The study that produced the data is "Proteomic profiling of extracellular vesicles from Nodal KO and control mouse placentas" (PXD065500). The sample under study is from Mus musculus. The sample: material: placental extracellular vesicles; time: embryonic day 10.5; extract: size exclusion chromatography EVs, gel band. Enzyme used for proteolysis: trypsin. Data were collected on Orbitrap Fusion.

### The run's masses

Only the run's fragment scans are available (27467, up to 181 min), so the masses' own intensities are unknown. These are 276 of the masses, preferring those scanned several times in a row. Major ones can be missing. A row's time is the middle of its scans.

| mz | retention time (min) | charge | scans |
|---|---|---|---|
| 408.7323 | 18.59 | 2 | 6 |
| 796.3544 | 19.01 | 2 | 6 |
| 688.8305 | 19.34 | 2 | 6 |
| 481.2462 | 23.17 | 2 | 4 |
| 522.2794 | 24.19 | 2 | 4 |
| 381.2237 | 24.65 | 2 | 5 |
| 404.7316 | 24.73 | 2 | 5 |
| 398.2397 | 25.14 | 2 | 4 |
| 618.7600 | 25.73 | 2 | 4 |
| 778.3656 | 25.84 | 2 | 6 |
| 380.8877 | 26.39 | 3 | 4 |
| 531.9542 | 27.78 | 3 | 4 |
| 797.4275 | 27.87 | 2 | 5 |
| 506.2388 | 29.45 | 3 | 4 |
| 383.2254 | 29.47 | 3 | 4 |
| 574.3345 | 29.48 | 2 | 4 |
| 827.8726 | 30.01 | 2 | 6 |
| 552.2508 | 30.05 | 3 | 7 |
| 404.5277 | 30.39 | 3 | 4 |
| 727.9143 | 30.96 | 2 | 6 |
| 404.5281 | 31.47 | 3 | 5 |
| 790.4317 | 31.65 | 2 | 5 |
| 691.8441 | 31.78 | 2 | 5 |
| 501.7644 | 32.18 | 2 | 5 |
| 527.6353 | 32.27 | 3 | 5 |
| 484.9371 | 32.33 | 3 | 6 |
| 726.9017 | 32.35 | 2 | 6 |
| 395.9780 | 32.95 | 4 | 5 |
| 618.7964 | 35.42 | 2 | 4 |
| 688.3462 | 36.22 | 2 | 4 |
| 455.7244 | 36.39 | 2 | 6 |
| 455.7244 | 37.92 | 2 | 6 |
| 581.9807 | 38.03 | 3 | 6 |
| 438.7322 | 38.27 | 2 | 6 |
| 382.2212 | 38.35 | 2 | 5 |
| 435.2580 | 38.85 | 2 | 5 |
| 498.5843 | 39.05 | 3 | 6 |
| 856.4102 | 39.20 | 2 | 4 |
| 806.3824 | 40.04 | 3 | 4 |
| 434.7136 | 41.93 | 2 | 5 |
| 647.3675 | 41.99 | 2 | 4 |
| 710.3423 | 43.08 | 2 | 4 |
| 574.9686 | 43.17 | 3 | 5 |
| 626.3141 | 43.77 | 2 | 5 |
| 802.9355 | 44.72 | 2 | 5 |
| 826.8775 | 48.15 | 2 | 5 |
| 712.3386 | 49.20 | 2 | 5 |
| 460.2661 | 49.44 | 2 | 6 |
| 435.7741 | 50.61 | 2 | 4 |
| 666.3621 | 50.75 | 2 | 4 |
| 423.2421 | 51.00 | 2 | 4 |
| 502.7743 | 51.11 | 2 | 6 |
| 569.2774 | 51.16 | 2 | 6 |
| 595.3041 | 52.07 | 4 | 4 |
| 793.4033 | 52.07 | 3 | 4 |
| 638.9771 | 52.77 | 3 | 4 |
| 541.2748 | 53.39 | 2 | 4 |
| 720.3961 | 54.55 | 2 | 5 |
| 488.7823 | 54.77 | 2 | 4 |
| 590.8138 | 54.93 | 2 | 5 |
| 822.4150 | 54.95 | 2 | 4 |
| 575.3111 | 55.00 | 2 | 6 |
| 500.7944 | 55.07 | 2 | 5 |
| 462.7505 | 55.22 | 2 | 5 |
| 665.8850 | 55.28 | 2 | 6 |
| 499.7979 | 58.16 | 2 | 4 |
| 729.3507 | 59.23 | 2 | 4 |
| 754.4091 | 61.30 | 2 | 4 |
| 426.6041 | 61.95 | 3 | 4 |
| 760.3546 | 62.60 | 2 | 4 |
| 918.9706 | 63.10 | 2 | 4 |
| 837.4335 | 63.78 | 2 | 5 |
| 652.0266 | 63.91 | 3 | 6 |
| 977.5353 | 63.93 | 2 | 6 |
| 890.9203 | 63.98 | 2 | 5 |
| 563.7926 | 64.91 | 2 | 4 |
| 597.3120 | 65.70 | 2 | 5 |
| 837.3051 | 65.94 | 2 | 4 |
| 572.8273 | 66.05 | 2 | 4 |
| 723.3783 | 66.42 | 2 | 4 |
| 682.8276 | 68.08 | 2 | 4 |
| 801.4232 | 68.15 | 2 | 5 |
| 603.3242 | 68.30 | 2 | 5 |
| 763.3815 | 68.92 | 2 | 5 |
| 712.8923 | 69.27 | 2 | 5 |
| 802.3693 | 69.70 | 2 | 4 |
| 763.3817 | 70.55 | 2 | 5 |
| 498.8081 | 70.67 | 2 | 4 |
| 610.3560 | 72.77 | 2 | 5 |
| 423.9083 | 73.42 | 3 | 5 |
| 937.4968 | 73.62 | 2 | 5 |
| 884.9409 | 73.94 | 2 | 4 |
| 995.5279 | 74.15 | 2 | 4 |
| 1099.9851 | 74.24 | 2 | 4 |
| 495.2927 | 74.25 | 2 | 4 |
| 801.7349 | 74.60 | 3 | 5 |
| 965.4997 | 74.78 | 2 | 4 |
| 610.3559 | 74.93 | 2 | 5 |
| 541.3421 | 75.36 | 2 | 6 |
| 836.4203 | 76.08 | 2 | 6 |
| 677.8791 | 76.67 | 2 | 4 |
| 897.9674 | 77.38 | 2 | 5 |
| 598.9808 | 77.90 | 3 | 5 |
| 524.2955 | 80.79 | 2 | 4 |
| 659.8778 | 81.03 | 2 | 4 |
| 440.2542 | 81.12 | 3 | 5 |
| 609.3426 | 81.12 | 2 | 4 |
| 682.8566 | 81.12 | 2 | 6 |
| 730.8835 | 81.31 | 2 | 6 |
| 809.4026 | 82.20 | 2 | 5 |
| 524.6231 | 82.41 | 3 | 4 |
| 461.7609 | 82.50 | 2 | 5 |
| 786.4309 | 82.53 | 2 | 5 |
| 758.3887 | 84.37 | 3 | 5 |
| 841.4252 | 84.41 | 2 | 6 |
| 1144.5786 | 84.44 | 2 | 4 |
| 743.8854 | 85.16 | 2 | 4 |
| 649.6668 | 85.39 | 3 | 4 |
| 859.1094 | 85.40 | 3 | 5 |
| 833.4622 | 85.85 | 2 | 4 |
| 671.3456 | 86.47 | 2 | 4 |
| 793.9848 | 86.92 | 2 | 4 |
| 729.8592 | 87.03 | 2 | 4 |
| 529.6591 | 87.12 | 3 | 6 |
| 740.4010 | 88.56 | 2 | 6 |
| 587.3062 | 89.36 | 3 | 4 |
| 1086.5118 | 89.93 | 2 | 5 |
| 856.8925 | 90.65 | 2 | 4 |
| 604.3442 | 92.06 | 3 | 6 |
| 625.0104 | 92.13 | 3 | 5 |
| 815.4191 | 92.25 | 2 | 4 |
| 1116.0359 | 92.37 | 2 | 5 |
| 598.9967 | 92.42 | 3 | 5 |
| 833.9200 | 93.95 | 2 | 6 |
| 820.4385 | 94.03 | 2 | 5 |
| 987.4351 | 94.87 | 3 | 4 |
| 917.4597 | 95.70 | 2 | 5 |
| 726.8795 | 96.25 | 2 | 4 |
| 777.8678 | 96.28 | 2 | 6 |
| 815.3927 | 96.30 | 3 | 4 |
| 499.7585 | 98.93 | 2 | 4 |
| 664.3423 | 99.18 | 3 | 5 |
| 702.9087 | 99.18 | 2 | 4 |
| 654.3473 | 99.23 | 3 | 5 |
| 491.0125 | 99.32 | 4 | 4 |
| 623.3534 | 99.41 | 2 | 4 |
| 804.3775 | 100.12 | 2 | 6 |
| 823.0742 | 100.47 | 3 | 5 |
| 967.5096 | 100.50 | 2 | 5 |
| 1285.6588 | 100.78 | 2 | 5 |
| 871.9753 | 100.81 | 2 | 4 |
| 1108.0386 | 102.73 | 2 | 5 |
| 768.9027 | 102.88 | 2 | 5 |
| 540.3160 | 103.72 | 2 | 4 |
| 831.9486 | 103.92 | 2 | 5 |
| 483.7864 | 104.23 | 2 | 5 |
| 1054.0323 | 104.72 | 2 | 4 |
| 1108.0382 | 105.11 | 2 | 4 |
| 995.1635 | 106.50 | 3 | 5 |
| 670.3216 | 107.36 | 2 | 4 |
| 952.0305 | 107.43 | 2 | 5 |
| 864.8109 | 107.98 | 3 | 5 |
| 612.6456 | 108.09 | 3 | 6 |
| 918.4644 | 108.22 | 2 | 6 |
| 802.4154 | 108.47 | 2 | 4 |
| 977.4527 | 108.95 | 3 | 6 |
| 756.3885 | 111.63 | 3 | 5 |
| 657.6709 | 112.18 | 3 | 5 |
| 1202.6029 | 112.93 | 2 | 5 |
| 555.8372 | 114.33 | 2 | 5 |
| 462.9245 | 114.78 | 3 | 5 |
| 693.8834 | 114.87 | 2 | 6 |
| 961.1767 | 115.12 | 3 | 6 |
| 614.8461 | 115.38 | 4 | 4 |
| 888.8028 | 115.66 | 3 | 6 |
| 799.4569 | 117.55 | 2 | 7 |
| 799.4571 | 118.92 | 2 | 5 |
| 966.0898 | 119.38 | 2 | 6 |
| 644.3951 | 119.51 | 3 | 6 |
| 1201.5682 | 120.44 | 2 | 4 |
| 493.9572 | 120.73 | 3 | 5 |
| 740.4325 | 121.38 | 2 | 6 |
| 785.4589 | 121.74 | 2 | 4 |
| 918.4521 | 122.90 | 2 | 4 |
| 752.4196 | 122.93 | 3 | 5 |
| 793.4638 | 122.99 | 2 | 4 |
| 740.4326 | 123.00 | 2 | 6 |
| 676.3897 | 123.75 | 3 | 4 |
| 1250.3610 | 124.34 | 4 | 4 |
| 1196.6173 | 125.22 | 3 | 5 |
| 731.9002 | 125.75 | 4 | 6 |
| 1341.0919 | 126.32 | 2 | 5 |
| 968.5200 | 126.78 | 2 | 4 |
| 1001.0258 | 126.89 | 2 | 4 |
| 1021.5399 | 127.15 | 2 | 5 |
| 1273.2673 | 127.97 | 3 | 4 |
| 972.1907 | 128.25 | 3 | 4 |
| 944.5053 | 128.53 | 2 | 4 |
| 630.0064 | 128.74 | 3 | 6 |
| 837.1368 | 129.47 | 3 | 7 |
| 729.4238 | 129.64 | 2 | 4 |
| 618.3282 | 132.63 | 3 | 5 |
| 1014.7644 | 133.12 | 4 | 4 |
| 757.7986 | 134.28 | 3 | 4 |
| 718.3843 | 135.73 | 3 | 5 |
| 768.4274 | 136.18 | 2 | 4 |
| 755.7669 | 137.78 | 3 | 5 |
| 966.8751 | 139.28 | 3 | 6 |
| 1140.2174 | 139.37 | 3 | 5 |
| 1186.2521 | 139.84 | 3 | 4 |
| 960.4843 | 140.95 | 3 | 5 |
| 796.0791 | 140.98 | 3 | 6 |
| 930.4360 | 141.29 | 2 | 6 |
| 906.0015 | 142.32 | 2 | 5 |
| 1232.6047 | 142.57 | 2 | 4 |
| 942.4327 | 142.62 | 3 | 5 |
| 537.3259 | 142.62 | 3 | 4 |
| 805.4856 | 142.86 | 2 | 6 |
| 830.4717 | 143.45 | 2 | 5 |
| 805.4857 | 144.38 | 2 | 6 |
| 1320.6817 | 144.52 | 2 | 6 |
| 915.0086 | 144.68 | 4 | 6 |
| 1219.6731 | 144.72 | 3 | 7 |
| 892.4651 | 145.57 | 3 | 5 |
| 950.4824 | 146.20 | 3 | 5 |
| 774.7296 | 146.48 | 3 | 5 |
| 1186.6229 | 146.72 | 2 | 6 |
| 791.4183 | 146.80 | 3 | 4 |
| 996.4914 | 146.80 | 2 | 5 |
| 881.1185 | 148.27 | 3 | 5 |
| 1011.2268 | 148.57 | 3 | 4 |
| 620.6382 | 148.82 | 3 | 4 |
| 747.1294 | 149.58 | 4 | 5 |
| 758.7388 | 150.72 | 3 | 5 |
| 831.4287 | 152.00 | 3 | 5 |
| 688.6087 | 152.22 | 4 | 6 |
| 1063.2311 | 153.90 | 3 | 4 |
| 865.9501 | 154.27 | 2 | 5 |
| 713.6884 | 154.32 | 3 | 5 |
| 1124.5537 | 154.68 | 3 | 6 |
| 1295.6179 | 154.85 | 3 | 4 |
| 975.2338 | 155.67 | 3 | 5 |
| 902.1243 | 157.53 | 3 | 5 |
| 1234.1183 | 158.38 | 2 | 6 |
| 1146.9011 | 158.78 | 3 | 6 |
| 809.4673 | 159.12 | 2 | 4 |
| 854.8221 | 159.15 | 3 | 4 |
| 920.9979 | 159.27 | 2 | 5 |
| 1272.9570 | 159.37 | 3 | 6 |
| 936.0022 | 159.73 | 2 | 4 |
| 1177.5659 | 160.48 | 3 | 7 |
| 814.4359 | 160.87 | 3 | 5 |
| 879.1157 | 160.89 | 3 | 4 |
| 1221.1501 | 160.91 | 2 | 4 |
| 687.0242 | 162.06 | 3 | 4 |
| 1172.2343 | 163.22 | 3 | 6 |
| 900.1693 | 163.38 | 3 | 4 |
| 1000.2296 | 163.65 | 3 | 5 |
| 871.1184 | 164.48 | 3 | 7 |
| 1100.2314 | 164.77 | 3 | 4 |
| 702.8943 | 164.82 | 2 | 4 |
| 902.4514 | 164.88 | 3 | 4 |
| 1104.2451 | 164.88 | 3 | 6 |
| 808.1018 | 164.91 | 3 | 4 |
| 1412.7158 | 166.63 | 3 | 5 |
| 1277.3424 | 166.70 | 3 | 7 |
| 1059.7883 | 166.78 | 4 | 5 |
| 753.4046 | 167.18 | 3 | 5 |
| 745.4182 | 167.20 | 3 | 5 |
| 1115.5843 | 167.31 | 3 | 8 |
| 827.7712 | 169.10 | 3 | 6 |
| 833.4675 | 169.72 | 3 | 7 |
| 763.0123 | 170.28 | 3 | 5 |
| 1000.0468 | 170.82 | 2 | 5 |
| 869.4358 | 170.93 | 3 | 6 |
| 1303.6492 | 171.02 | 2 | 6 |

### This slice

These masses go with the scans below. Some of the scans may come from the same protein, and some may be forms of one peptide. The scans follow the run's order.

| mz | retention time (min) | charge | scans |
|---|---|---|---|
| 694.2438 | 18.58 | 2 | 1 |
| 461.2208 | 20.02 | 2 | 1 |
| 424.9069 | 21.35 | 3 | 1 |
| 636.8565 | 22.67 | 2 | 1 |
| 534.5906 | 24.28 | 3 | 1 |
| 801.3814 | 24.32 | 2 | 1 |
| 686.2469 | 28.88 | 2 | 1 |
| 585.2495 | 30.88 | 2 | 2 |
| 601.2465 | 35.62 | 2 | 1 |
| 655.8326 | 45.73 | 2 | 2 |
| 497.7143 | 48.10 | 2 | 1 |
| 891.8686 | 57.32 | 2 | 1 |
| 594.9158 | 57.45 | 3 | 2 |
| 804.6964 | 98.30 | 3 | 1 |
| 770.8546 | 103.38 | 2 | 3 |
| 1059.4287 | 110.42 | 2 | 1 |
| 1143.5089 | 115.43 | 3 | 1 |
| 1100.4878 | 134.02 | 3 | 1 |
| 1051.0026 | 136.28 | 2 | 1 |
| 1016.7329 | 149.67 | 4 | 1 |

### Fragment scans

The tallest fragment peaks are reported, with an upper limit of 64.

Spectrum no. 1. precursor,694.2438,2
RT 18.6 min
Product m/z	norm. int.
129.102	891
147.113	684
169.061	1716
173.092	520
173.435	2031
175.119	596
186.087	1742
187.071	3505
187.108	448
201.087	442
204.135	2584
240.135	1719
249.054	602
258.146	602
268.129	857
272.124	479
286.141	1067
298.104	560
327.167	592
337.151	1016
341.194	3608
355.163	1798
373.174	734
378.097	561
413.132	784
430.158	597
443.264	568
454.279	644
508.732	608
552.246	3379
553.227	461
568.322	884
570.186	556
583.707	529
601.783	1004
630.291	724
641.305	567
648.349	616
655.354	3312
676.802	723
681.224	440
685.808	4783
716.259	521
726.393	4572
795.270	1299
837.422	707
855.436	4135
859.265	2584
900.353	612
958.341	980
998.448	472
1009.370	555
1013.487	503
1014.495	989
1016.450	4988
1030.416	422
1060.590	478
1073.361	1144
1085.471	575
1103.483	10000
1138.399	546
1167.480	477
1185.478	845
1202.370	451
Peptide matches:
1. ANEDVC[+58.0055]QDC[+58.0055]M[+15.9949]K (fairly confident)
From: Prosaposin (Psap, Q61207)
Peak annotations:
y1-H2O	129.102
y1	147.113
b2-NH3	169.061
b2	186.087
b3-NH3	298.104
b4-NH3	413.132
b4	430.158
y4	570.186
y5-NH3	681.224
y6-CH4SO	795.270
y6	859.265
y7	958.341
y8-CH4SO	1009.370
y8	1073.361
y9-CH4SO	1138.399

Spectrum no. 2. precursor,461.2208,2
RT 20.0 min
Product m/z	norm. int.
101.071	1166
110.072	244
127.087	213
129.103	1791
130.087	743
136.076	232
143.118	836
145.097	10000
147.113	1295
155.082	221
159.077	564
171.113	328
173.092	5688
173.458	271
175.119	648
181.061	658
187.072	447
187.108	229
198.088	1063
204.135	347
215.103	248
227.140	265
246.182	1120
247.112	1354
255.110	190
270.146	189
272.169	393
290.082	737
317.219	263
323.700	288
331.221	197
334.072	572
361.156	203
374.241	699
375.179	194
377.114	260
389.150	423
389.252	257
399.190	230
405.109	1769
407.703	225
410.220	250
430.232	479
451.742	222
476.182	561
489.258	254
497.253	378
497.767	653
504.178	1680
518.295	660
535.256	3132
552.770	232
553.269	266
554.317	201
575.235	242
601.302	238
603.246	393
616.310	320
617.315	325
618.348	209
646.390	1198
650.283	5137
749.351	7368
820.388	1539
Peptide matches:
1. TAVDC[+58.0055]GAVK (fairly confident)
From: Prosaposin (Psap, Q61207)
Peak annotations:
y1-H2O	129.103
y1-NH3	130.087
internal-AV-CO	143.118
a2	145.097
y1	147.113
b2-H2O	155.082
internal-AV	171.113
b2	173.092
internal-VD-CO	187.108
internal-VD	215.103
y2	246.182
internal-C[+58.0055]GA	290.082
y3	317.219
internal-DC[+58.0055]G	334.072
y4	374.241
y7²⁺	375.179
internal-C[+58.0055]GAV	389.150
internal-DC[+58.0055]GA	405.109
y5	535.256
y6	650.283
y7	749.351
y8	820.388

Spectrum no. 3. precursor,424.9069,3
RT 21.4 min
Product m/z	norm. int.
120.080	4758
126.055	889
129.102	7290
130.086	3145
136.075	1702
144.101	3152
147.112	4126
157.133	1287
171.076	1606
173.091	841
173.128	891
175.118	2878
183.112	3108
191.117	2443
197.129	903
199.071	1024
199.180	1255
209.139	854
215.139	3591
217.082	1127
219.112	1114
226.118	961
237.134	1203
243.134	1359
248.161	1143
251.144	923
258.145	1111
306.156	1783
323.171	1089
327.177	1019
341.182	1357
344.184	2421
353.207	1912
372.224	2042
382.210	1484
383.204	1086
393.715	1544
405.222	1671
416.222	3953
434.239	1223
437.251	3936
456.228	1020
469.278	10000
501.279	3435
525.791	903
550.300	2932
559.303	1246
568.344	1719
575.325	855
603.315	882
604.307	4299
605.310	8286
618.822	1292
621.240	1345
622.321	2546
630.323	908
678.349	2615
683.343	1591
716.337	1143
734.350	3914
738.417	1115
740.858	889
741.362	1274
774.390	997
Peptide matches:
1. QSALPAHVPPQK (confident)
From: Prosaposin (Psap, Q61207)
Peak annotations:
y1-H2O	129.102
y1-NH3	130.086
y1	147.112
b2-NH3	199.071
y2-NH3	258.145
internal-PAH	306.156
internal-PPQ	323.171
b7-H2O²⁺	344.184
y6²⁺	353.207
y3	372.224
b4-H2O	382.210
b8-H2O²⁺	393.715
internal-PAHV	405.222
y8²⁺	437.251
y4	469.278
b6-H2O	550.300
y5	568.344

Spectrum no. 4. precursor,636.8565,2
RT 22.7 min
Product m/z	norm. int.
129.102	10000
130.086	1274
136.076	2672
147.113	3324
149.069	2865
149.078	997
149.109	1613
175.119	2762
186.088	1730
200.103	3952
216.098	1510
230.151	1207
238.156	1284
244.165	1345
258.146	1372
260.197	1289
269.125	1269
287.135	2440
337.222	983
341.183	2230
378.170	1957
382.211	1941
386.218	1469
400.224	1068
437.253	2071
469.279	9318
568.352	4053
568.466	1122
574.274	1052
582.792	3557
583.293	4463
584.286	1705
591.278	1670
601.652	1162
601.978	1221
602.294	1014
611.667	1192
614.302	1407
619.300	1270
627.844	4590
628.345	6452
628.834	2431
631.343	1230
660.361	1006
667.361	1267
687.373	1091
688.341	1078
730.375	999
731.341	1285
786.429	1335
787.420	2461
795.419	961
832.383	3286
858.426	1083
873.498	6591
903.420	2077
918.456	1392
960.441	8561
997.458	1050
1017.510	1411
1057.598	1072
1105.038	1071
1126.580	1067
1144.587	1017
Same neutral mass as scan 3, in a different charge state. Recurring here: scan 3's y1, y4, y5 and y8²⁺.
Peptide matches:
1. QSALPAHVPPQK (confident)
From: Prosaposin (Psap, Q61207)
Peak annotations:
y1-H2O	129.102
y1-NH3	130.086
y1	147.113
b2	216.098
y2-NH3	258.146
b3-H2O	269.125
b3	287.135
b4-H2O	382.211
b4	400.224
y8²⁺	437.253
y4	469.279
y5	568.352
precursor-H2O²⁺	627.844
precursor-NH3²⁺	628.345
b7-H2O	687.373
b7-NH3	688.341
b8-H2O	786.429
b8-NH3	787.420
y8	873.498
y10	1057.598
b11	1126.580

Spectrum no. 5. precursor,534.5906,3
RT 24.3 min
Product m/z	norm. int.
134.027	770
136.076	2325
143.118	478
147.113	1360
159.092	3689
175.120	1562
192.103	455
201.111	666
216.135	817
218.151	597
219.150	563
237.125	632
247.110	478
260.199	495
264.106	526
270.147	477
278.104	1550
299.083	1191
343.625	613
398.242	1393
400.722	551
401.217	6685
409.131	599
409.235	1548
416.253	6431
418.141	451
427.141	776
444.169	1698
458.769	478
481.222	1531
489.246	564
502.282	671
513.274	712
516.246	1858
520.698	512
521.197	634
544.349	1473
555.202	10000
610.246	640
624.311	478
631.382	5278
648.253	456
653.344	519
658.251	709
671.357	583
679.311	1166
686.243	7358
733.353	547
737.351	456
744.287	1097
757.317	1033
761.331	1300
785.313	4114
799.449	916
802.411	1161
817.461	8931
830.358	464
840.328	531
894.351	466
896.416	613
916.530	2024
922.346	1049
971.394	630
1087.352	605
Peptide matches:
1. HC[+58.0055]QQMVWSKPTAK (fairly confident)
From: Prosaposin (Psap, Q61207)
Peak annotations:
y1	147.113
immonium W	159.092
internal-SK	216.135
y2	218.151
internal-PTA	270.147
b4²⁺	278.104
b2	299.083
b5²⁺	343.625
y4-H2O	398.242
y7-NH3²⁺	400.722
b3-H2O	409.131
y7²⁺	409.235
y4	416.253
internal-C[+58.0055]QQ	418.141
b3	427.141
y8²⁺	458.769
y5	544.349
b4	555.202
y6	631.382
a5	658.251
b5	686.243
a6	757.317
b6	785.313
y7-H2O	799.449
y7	817.461
y8	916.530
b7	971.394

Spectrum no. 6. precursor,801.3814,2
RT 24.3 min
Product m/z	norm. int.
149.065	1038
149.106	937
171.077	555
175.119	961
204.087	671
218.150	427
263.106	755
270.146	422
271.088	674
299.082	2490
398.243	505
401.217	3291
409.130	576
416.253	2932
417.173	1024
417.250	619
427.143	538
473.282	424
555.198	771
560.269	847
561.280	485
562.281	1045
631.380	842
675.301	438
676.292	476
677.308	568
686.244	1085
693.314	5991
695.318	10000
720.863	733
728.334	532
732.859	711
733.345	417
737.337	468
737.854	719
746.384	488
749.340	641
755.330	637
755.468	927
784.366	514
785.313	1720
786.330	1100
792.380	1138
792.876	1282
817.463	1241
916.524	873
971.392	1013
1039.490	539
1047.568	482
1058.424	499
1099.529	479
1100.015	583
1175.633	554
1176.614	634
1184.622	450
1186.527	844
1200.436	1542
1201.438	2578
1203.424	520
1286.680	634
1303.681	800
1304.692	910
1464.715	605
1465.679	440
The same neutral mass as scan 5, in a different charge state and at about the same time. The peaks in common include that scan's b5, b6, b7, y2, y4, y6, y7 and y8.
Peptide matches:
1. HC[+58.0055]QQMVWSKPTAK (fairly confident)
From: Prosaposin (Psap, Q61207)
Peak annotations:
y2	218.150
internal-PTA	270.146
a2	271.088
b2	299.082
y4-H2O	398.243
b3-H2O	409.130
y4	416.253
y4 iso1	417.250
b3	427.143
b4	555.198
y6	631.380
b5	686.244
b12²⁺	728.334
y12²⁺	732.859
b6	785.313
b6 iso1	786.330
precursor-H2O²⁺	792.380
precursor-NH3²⁺	792.876
y7	817.463
y8	916.524
b7	971.392
y9	1047.568
b8	1058.424
y10	1175.633
b9	1186.527
y11-NH3	1286.680
y11	1303.681
y11 iso1	1304.692
y12	1464.715

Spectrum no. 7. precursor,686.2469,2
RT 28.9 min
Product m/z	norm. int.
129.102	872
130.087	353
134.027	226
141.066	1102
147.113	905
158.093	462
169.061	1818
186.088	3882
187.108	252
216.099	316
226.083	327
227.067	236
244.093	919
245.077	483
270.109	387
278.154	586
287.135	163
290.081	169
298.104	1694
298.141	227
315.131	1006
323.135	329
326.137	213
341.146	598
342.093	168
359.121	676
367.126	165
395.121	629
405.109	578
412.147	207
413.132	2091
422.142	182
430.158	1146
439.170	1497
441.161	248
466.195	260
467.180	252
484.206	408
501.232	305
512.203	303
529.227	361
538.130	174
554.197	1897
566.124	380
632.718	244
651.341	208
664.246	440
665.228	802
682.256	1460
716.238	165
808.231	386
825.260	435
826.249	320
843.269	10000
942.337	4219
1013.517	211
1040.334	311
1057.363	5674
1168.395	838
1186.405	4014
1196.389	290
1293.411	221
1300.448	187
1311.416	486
Compared with scan 1, the neutral mass is about 15.99 Da lighter. The peaks in common include scan 1's b2, b4 and y1. Moved by the same mass: scan 1's y4 to 554.197, y6 to 843.269, y7 to 942.337, y8 to 1057.363.
Peptide matches:
1. ANEDVC[+58.0055]QDC[+58.0055]MK (fairly confident)
From: Prosaposin (Psap, Q61207)
Peak annotations:
y1-H2O	129.102
y1-NH3	130.087
y1	147.113
a2	158.093
b2-NH3	169.061
b2	186.088
internal-NE-CO	216.099
internal-NE-H2O	226.083
internal-ED-H2O	227.067
internal-NE	244.093
internal-ED	245.077
y2	278.154
a3	287.135
internal-C[+58.0055]Q	290.081
b3-NH3	298.104
b3	315.131
internal-NED	359.121
internal-C[+58.0055]QD	405.109
b4-H2O	412.147
b4-NH3	413.132
y6²⁺	422.142
b4	430.158
y3	439.170
a5	501.232
b5-NH3	512.203
b5	529.227
y4	554.197
internal-C[+58.0055]QDC[+58.0055]	566.124
y5-H2O	664.246
y5-NH3	665.228
y5	682.256
y6-H2O	825.260
y6-NH3	826.249
y6	843.269
y7	942.337
y8-NH3	1040.334
y8	1057.363
y9-H2O	1168.395
y9	1186.405
y10	1300.448

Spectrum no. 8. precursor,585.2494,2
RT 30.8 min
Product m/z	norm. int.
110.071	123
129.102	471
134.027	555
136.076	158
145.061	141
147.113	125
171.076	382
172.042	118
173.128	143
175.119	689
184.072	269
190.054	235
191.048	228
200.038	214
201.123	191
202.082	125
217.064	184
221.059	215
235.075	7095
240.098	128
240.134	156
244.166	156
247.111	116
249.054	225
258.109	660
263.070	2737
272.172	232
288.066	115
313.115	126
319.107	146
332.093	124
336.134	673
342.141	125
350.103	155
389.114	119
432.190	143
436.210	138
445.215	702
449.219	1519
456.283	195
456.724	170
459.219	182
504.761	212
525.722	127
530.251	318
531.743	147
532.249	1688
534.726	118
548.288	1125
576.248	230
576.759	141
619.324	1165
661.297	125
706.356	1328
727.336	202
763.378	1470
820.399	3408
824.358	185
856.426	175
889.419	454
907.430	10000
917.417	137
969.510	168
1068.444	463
Peptide matches:
1. TC[+58.0055]SGGSAVLC[+58.0055]R (fairly confident)
From: Prosaposin (Psap, Q61207)
Peak annotations:
internal-SG	145.061
y1	175.119
internal-SGG-H2O	184.072
internal-SGG	202.082
internal-C[+58.0055]S-CO	221.059
a2	235.075
internal-C[+58.0055]S	249.054
b2	263.070
y2-NH3	319.107
b3-H2O	332.093
y2	336.134
b3	350.103
b4-H2O	389.114
y3-NH3	432.190
y9-H2O²⁺	445.215
y3	449.219
y10-H2O²⁺	525.722
y10²⁺	534.726
y4	548.288
precursor-H2O²⁺	576.248
precursor-H2O²⁺ iso1	576.759
y5	619.324
y6	706.356
y7	763.378
y8	820.399
y9-H2O	889.419
y9	907.430
y10	1068.444

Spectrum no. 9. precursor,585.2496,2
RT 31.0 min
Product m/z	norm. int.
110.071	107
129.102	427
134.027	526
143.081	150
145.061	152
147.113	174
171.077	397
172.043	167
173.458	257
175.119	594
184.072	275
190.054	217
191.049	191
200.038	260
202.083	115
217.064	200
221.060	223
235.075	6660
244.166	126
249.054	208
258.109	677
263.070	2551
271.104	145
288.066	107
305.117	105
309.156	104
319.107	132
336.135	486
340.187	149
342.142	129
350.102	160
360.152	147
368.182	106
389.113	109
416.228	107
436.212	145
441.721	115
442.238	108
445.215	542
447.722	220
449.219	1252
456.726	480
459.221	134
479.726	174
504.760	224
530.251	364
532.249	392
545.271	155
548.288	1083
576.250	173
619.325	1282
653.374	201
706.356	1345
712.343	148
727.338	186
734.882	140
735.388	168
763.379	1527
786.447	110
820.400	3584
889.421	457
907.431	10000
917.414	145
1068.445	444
Same precursor as scan 8 and at about the same time. Shared peaks include scan 8's y3, y4, y5, y6, y7, y8, y9 and y10.
Peptide matches:
1. TC[+58.0055]SGGSAVLC[+58.0055]R (fairly confident)
From: Prosaposin (Psap, Q61207)
Peak annotations:
internal-SG	145.061
y1	175.119
internal-SGG-H2O	184.072
internal-SGG	202.083
internal-C[+58.0055]S-CO	221.060
a2	235.075
internal-C[+58.0055]S	249.054
b2	263.070
y2-NH3	319.107
y2	336.135
b3	350.102
b4-H2O	389.113
y9-H2O²⁺	445.215
y3	449.219
y4	548.288
precursor-H2O²⁺	576.250
y5	619.325
y6	706.356
y7	763.379
y8	820.400
y9-H2O	889.421
y9	907.431
y10	1068.445

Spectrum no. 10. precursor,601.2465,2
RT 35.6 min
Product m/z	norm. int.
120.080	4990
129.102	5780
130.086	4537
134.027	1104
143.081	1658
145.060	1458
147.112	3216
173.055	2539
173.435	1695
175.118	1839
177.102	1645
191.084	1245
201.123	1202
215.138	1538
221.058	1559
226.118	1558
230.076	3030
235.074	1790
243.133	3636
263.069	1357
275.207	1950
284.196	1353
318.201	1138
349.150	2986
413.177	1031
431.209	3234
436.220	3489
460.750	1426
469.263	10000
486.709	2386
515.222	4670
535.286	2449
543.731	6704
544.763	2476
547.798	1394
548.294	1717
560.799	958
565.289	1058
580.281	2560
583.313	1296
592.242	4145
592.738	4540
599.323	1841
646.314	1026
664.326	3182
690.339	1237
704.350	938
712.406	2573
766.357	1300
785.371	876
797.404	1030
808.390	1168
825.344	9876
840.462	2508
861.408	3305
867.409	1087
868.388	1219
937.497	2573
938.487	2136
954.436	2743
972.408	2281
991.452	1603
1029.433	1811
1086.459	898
Peptide matches:
1. N[+0.9840]GGFC[+58.0055]EVC[+58.0055]KK (fairly confident)
From: Prosaposin (Psap, Q61207)
Peak annotations:
immonium F	120.080
y1-H2O	129.102
y1-NH3	130.086
a2	145.060
y1	147.112
b2	173.055
b3	230.076
y2	275.207
y6²⁺	413.177
y3	436.220
y7²⁺	486.709
y8²⁺	515.222
y4	535.286
y9²⁺	543.731
precursor-H2O²⁺	592.242
precursor-H2O²⁺ iso1	592.738
y5-H2O	646.314
y5	664.326
y6	825.344
y7	972.408
y8	1029.433
y9	1086.459

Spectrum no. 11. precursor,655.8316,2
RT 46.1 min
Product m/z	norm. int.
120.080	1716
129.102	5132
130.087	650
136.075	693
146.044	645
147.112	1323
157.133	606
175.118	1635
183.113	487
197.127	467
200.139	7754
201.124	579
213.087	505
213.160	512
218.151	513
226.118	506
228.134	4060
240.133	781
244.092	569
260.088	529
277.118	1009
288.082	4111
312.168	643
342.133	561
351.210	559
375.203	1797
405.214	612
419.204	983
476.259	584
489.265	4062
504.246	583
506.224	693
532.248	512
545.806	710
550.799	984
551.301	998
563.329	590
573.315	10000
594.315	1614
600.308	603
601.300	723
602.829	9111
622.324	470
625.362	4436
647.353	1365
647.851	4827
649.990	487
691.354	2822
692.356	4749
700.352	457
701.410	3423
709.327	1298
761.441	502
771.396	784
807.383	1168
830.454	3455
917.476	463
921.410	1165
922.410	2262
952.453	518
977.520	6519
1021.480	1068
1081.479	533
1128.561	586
Peptide matches:
1. KM(ox)VTPYANGWK (fairly confident)
From: RNA binding protein fox-1 homolog 2 (Rbfox2, Q8BP71)
Peak annotations:
y1-H2O	129.102
y1-NH3	130.087
immonium Y	136.075
y1	147.112
b3	375.203
b4	476.259
y4	504.246
b5	573.315
b7	807.383
Another precursor seems to contribute: RDTVEVALEDKGDNTFR [z=3] - y1 175.118, b5 601.300, b6 700.352, y6 709.327, b7 771.396, y8 952.453, y9 1081.479, b10 1128.561

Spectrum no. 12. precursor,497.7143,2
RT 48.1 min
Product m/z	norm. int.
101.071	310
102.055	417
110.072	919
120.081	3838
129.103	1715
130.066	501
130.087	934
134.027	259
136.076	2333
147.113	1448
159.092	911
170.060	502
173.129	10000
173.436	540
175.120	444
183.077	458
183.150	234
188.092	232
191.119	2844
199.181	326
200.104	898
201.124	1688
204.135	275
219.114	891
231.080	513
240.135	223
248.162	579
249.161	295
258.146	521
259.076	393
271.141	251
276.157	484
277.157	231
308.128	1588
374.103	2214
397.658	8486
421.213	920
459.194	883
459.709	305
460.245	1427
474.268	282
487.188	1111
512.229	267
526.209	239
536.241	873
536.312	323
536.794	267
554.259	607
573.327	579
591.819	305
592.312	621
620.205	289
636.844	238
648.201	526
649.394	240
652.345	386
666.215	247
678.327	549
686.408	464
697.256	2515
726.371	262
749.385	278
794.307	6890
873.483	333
Peptide matches:
1. SLPC[+58.0055]DIC[+58.0055]K (fairly confident)
From: Prosaposin (Psap, Q61207)
Peak annotations:
y1-H2O	129.103
y1-NH3	130.087
y1	147.113
a2	173.129
b2	201.124
internal-PC[+58.0055]-CO	231.080
internal-PC[+58.0055]	259.076
y2	308.128
internal-PC[+58.0055]D	374.103
y6²⁺	397.658
y3	421.213
b4	459.194
internal-LPC[+58.0055]D	487.188
y4	536.241
internal-PC[+58.0055]DIC[+58.0055]	648.201
y5	697.256
y6	794.307

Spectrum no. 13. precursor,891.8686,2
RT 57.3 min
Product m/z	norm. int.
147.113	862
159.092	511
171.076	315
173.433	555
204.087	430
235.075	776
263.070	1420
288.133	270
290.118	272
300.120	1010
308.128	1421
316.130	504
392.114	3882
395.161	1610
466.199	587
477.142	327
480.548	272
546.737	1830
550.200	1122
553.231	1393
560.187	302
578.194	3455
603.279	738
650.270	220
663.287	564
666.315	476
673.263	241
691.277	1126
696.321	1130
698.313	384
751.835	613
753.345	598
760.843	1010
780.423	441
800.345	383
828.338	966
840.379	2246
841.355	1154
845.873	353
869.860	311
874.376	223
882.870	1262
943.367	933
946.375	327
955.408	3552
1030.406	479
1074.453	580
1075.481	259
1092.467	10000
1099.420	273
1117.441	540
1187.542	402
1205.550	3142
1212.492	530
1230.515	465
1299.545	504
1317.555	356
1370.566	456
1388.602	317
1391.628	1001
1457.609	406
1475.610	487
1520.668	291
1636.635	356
Peptide matches:
1. TC[+58.0055]EWIHDSSLSASC[+58.0055]K (fairly confident)
From: Prosaposin (Psap, Q61207)
Peak annotations:
y1	147.113
immonium W	159.092
a2	235.075
b2	263.070
internal-EW-CO	288.133
y2-H2O	290.118
y2	308.128
internal-EW	316.130
b3	392.114
y3	395.161
y4	466.199
internal-C[+58.0055]EW	477.142
y10²⁺	546.737
a4	550.200
y5	553.231
b4-H2O	560.187
b4	578.194
y11²⁺	603.279
b11-H2O²⁺	650.270
a5	663.287
y6	666.315
b5-H2O	673.263
b5	691.277
y12²⁺	696.321
y13-H2O²⁺	751.835
y7	753.345
y13²⁺	760.843
a6	800.345
b6	828.338
y8	840.379
y14²⁺	841.355
precursor-H2O²⁺	882.870
b7	943.367
y9	955.408
b8	1030.406
y10-H2O	1074.453
y10	1092.467
b9-H2O	1099.420
b9	1117.441
y11-H2O	1187.542
y11	1205.550
b10-H2O	1212.492
b10	1230.515
b11-H2O	1299.545
b11	1317.555
b12-H2O	1370.566
y12	1391.628
b13-H2O	1457.609
b13	1475.610
y13	1520.668
b14	1636.635

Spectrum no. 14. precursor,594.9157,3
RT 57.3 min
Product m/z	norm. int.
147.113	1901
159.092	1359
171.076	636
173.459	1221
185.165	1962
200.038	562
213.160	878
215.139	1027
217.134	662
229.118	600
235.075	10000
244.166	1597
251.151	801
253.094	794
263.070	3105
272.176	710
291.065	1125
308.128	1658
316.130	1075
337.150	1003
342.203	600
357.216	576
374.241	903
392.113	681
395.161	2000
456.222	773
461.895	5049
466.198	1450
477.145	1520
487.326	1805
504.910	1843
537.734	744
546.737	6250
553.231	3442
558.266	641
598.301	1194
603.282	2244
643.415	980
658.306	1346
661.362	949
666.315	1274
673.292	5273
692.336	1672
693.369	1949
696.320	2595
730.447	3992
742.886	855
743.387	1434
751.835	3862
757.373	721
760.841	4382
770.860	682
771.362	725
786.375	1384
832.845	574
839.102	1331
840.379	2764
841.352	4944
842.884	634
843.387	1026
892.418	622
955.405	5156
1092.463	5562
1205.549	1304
Same neutral mass as scan 13, at another charge and at about the same time. Recurring here: scan 13's y9, y10, y10²⁺, y11, y11²⁺, y12²⁺, y13²⁺ and y14²⁺.
Peptide matches:
1. TC[+58.0055]EWIHDSSLSASC[+58.0055]K (fairly confident)
From: Prosaposin (Psap, Q61207)
Peak annotations:
y1	147.113
immonium W	159.092
a2	235.075
internal-IH	251.151
internal-HD	253.094
b2	263.070
internal-C[+58.0055]E	291.065
y2	308.128
internal-EW	316.130
b3	392.113
y3	395.161
y4	466.198
internal-C[+58.0055]EW	477.145
y10-H2O²⁺	537.734
y10²⁺	546.737
y5	553.231
y11²⁺	603.282
y6	666.315
y12²⁺	696.320
y13-H2O²⁺	751.835
y13²⁺	760.841
y8	840.379
y14²⁺	841.352
y9	955.405
y10	1092.463
y11	1205.549

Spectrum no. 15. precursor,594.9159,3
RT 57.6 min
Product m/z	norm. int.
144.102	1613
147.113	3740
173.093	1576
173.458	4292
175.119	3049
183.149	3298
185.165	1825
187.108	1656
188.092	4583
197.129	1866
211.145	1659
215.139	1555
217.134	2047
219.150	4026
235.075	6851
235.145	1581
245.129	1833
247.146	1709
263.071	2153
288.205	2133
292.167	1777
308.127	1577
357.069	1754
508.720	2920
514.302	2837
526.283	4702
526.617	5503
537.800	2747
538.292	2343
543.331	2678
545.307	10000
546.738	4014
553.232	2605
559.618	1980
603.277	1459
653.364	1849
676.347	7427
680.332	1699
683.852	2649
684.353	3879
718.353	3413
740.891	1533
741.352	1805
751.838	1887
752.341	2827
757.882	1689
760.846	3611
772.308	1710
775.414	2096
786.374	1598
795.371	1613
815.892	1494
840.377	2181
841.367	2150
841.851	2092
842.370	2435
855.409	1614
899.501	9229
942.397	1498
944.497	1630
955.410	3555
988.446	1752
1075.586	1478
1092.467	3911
Same precursor as scan 14 and at about the same time. Shared peaks include scan 14's y5, y8, y9, y10, y10²⁺, y11²⁺, y13²⁺ and y14²⁺.
Peptide matches:
1. TC[+58.0055]EWIHDSSLSASC[+58.0055]K (fairly confident)
From: Prosaposin (Psap, Q61207)
Peak annotations:
y1	147.113
a2	235.075
b2	263.071
y2	308.127
y10²⁺	546.738
y5	553.232
y11²⁺	603.277
y13-H2O²⁺	751.838
y13-NH3²⁺	752.341
y13²⁺	760.846
y8	840.377
y14²⁺	841.367
y9	955.410
y10	1092.467

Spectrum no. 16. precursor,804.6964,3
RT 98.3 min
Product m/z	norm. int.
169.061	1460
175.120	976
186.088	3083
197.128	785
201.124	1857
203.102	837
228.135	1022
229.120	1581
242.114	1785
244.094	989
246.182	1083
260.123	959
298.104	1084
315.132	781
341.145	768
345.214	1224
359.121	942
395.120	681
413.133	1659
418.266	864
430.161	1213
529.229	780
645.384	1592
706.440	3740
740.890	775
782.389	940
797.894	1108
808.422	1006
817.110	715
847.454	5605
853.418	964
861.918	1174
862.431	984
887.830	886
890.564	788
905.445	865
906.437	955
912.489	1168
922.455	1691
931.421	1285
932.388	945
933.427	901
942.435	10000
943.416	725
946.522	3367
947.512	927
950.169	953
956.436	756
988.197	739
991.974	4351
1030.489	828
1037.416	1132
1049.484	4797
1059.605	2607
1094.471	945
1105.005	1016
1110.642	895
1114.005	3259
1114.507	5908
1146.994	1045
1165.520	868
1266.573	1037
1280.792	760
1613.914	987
Against scan 7, the neutral mass is about 1040.59 Da heavier. The peaks in common include scan 7's b2, b3, b4 and b5. Moved by the same mass, divided by the ion's charge: scan 7's y6²⁺ to 942.435 (y16²⁺ here).
Peptide matches:
1. ANEDVC[+58.0055]QDC[+58.0055]MKLVSDVQTAVK (fairly confident)
From: Prosaposin (Psap, Q61207)
Peak annotations:
b2-NH3	169.061
b2	186.088
y4-NH3²⁺	201.124
internal-VQ	228.135
internal-NE	244.094
y2	246.182
b3-NH3	298.104
b3	315.132
internal-NED	359.121
b4-NH3	413.133
y4	418.266
b4	430.161
b5	529.229
y14²⁺	797.894
y8	847.454
y15-NH3²⁺	853.418
y15²⁺	861.918
y15²⁺ iso1	862.431
y16-H2O²⁺	933.427
y16²⁺	942.435
y9	946.522
y9 iso1	947.512
y17²⁺	991.974
y18²⁺	1049.484
y10	1059.605
y19-H2O²⁺	1105.005
y19²⁺	1114.005
y19²⁺ iso1	1114.507

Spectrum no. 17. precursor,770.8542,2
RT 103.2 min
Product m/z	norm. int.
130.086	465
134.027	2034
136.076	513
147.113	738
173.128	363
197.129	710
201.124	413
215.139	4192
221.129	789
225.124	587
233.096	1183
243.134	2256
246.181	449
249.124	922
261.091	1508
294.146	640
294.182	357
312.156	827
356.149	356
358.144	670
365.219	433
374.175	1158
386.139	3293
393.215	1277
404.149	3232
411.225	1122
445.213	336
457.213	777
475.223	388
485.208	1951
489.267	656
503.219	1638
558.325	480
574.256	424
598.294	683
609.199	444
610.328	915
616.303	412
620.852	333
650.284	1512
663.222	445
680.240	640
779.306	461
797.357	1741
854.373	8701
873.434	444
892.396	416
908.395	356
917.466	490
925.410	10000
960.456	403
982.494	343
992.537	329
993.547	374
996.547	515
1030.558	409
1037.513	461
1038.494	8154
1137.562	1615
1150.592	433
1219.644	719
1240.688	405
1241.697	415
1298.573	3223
Peptide matches:
1. EIC[+58.0055]VLAGFC[+58.0055]NEVK (fairly confident)
From: Prosaposin (Psap, Q61207)
Peak annotations:
y1-NH3	130.086
y1	147.113
a2	215.139
b2-H2O	225.124
internal-C[+58.0055]V-CO	233.096
b2	243.134
y2	246.181
internal-C[+58.0055]V	261.091
internal-IC[+58.0055]V	374.175
b3-H2O	386.139
b3	404.149
internal-C[+58.0055]VLA	445.213
a4	475.223
b4-H2O	485.208
y4	489.267
b4	503.219
b5-H2O	598.294
b5	616.303
y5	650.284
y6	797.357
y7	854.373
y8	925.410
y9	1038.494
y10	1137.562
y11	1298.573

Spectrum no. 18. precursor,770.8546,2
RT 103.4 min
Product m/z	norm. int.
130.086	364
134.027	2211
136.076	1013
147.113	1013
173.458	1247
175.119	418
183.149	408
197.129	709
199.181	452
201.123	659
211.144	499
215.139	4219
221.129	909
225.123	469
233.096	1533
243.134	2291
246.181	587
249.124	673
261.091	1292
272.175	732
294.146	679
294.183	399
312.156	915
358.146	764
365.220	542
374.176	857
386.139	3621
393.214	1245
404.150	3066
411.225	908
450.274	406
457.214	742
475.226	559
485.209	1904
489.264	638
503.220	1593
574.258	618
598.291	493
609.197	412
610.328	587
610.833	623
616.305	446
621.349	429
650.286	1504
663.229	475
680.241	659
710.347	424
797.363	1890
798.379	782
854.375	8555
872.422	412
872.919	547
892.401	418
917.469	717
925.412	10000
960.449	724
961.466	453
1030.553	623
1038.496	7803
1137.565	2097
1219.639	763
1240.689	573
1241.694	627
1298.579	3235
Same precursor as scan 17 and at about the same time. Shared peaks include that scan's y2, y4, y5, y7, y8, y9, y10 and y11.
Peptide matches:
1. EIC[+58.0055]VLAGFC[+58.0055]NEVK (fairly confident)
From: Prosaposin (Psap, Q61207)
Peak annotations:
y1-NH3	130.086
y1	147.113
a2	215.139
b2-H2O	225.123
internal-C[+58.0055]V-CO	233.096
b2	243.134
y2	246.181
internal-C[+58.0055]V	261.091
internal-IC[+58.0055]V	374.176
b3-H2O	386.139
b3	404.150
a4	475.226
b4-H2O	485.209
y4	489.264
b4	503.220
b5-H2O	598.291
b5	616.305
y5	650.286
y7	854.375
y8	925.412
y9	1038.496
y10	1137.565
y11	1298.579

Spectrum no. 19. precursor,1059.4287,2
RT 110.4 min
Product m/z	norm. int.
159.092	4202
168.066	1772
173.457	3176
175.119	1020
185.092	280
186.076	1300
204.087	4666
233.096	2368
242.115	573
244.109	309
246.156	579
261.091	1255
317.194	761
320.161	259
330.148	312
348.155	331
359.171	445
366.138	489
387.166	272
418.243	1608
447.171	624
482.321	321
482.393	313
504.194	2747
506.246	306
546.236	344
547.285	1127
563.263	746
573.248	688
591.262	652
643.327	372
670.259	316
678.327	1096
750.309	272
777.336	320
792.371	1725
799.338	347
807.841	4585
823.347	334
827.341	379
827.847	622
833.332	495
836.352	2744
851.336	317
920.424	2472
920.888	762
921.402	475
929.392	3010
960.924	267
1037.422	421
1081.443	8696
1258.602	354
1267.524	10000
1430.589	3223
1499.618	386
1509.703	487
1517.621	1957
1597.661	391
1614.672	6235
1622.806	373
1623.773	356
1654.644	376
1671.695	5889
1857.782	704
Peptide matches:
1. C[+58.0055]VWGPSYWC[+58.0055]QNMETAAR (fairly confident)
From: Prosaposin (Psap, Q61207)
Peak annotations:
immonium W	159.092
y1	175.119
internal-PS	185.092
a2	233.096
internal-GPS	242.115
internal-WG	244.109
y2	246.156
b2	261.091
y3	317.194
internal-PSY-H2O	330.148
internal-PSY	348.155
y4	418.243
b3	447.171
b4	504.194
y5	547.285
y6	678.327
y12-H2O²⁺	750.309
y7	792.371
y13²⁺	807.841
a7	823.347
y14-H2O²⁺	827.341
y14-H2O²⁺ iso1	827.847
b7-H2O	833.332
y14²⁺	836.352
b7	851.336
y8	920.424
y15²⁺	929.392
b8	1037.422
y9	1081.443
y10	1267.524
y11	1430.589
y12-H2O	1499.618
y12	1517.621
y13-NH3	1597.661
y13	1614.672
y14	1671.695
y15	1857.782

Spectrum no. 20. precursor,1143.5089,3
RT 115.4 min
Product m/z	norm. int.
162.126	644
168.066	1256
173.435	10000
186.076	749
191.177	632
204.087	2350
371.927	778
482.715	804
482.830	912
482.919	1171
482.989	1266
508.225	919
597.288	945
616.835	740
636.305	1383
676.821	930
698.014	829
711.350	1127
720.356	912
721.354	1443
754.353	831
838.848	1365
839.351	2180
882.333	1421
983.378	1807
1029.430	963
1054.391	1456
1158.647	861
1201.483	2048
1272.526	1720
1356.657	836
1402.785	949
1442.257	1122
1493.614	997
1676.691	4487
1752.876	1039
Peptide matches:
1. QSFTGHISDINAVSFFPSGYAFATGSDDATC[+58.0055]R picked at isotope +1 (fairly confident)
From: Guanine nucleotide-binding protein subunit beta-4 (Gnb4, P29387)
Peak annotations:
y4	508.225
b12²⁺	636.305
b14-H2O²⁺	720.356
b7-NH3	754.353
y16²⁺	838.848
y16²⁺ iso1	839.351
y8	882.333
y9	983.378
y19²⁺	1029.430
y11	1201.483
y12	1272.526
y16	1676.691

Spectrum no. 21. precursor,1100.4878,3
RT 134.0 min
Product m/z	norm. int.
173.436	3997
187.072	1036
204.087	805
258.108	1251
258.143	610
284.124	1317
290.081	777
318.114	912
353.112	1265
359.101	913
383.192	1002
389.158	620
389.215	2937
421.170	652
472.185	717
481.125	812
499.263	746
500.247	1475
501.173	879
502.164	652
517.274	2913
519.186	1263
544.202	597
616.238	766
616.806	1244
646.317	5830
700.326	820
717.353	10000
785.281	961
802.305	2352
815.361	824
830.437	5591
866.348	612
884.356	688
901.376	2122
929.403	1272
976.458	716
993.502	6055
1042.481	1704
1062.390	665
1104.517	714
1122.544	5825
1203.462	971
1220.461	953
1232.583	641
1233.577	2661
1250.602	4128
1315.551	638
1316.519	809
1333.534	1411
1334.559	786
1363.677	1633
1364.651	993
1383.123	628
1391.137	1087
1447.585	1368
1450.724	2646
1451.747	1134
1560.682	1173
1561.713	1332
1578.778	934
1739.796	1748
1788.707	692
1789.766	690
Peptide matches:
1. GEMSNPGEVC[+58.0055]SALNLC[+58.0055]QSLQEYLAEQNQK (fairly confident)
From: Prosaposin (Psap, Q61207)
Peak annotations:
b2	187.072
internal-QE	258.108
y2-NH3	258.143
internal-PGE	284.124
internal-C[+58.0055]Q	290.081
b3	318.114
internal-PGEV	383.192
y3	389.215
internal-QEY	421.170
y4-H2O	499.263
y4-NH3	500.247
b5-H2O	501.173
b5-NH3	502.164
y4	517.274
b5	519.186
internal-PGEVC[+58.0055]	544.202
b6	616.238
y10-H2O²⁺	616.806
y5	646.317
y6-NH3	700.326
y6	717.353
b8-NH3	785.281
b8	802.305
y7	830.437
b9	901.376
y8	993.502
b10	1062.390
y9	1122.544
b12	1220.461
y10-H2O	1232.583
y10-NH3	1233.577
y10	1250.602
b13-NH3	1316.519
b13	1333.534
b13 iso1	1334.559
y11	1363.677
y24²⁺	1391.137
b14	1447.585
y12	1450.724
y12 iso1	1451.747
b15	1560.682
y13	1578.778
y14	1739.796

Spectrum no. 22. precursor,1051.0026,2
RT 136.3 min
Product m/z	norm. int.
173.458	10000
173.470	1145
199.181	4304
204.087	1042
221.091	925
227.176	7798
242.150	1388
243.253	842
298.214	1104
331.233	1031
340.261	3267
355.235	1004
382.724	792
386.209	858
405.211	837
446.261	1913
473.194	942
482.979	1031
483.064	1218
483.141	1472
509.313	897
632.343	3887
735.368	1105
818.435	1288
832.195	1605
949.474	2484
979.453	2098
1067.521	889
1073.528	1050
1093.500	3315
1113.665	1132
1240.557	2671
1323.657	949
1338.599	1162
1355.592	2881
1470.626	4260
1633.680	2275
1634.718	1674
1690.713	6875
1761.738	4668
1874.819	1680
Peptide matches:
1. LLLAGYDDFNC[+58.0055]SVWDALK (fairly confident)
From: Guanine nucleotide-binding protein subunit beta-4 (Gnb4, P29387)
Peak annotations:
a2	199.181
internal-GY	221.091
b2	227.176
internal-LAG	242.150
internal-LLA	298.214
y3	331.233
b3	340.261
internal-LLAG	355.235
internal-LAGY	405.211
y4	446.261
y5	632.343
y7	818.435
y8	979.453
y9	1093.500
y10	1240.557
y11	1355.592
y12	1470.626
y13	1633.680
y14	1690.713
y15	1761.738
y16	1874.819

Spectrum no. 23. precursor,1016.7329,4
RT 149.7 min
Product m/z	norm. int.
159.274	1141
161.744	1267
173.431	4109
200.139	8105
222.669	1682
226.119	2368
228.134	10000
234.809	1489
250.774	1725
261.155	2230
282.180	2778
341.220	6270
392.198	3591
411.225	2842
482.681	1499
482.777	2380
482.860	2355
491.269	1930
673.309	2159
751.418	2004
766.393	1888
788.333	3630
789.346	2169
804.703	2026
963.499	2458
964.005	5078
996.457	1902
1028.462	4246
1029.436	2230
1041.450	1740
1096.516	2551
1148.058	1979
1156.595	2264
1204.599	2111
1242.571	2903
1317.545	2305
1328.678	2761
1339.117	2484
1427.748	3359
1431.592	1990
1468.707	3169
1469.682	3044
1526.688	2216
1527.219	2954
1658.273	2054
Peptide matches:
1. NILPALEMMDPYEQNLVQAHNVILC[+58.0055]QTC[+58.0055]QFVMNK (fairly confident)
From: Prosaposin (Psap, Q61207)
Peak annotations:
a2	200.139
b2	228.134
y2	261.155
internal-LPA	282.180
b3	341.220
y3	392.198
internal-PALE	411.225
y4	491.269
internal-PALEMM	673.309
b7	751.418
y6	766.393
y8	1028.462
y18²⁺	1096.516
y10	1317.545
y24²⁺	1468.707
y12-NH3	1526.688

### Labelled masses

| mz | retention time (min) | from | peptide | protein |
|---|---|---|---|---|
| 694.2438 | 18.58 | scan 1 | ANEDVC[+58.0055]QDC[+58.0055]M[+15.9949]K | Psap |
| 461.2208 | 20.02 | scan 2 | TAVDC[+58.0055]GAVK | Psap |
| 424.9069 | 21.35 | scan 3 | QSALPAHVPPQK | Psap |
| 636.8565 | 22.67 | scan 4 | QSALPAHVPPQK | Psap |
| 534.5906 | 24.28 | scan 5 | HC[+58.0055]QQMVWSKPTAK | Psap |
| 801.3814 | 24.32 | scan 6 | HC[+58.0055]QQMVWSKPTAK | Psap |
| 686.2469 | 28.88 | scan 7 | ANEDVC[+58.0055]QDC[+58.0055]MK | Psap |
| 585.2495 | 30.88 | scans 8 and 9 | TC[+58.0055]SGGSAVLC[+58.0055]R | Psap |
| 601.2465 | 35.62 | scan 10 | N[+0.9840]GGFC[+58.0055]EVC[+58.0055]KK | Psap |
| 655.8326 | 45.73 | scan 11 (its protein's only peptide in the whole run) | KM(ox)VTPYANGWK | Rbfox2 (rests on one peptide) |
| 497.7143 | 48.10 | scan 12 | SLPC[+58.0055]DIC[+58.0055]K | Psap |
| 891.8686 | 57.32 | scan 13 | TC[+58.0055]EWIHDSSLSASC[+58.0055]K | Psap |
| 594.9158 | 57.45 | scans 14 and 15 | TC[+58.0055]EWIHDSSLSASC[+58.0055]K | Psap |
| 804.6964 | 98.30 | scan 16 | ANEDVC[+58.0055]QDC[+58.0055]MKLVSDVQTAVK | Psap |
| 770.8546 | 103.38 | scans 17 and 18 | EIC[+58.0055]VLAGFC[+58.0055]NEVK | Psap |
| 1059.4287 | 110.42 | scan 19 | C[+58.0055]VWGPSYWC[+58.0055]QNMETAAR | Psap |
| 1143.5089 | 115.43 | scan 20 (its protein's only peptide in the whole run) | QSFTGHISDINAVSFFPSGYAFATGSDDATC[+58.0055]R picked at isotope +1 | Gnb4 (rests on one peptide) |
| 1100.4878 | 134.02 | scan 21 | GEMSNPGEVC[+58.0055]SALNLC[+58.0055]QSLQEYLAEQNQK | Psap |
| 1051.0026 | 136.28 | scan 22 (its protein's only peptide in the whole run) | LLLAGYDDFNC[+58.0055]SVWDALK | Gnb4 (rests on one peptide) |
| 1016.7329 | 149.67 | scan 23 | NILPALEMMDPYEQNLVQAHNVILC[+58.0055]QTC[+58.0055]QFVMNK | Psap |

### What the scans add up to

- Scans 1, 2, 3, 4, 5, 6, 7, 8, 9, 10, 12, 13, 14, 15, 16, 17, 18, 19, 21 and 23: 13 peptides of Prosaposin (Psap, Q61207). These scans cover residues 24-34, 38-67, 93-107, 123-151, 192-212, 265-277, 293-326, 426-447 and 528-544 of its 557 residues.
- Scans 20 and 22: 2 peptides of Guanine nucleotide-binding protein subunit beta-4 (Gnb4, P29387). These scans cover residues 220-251 and 284-301 of its 340 residues.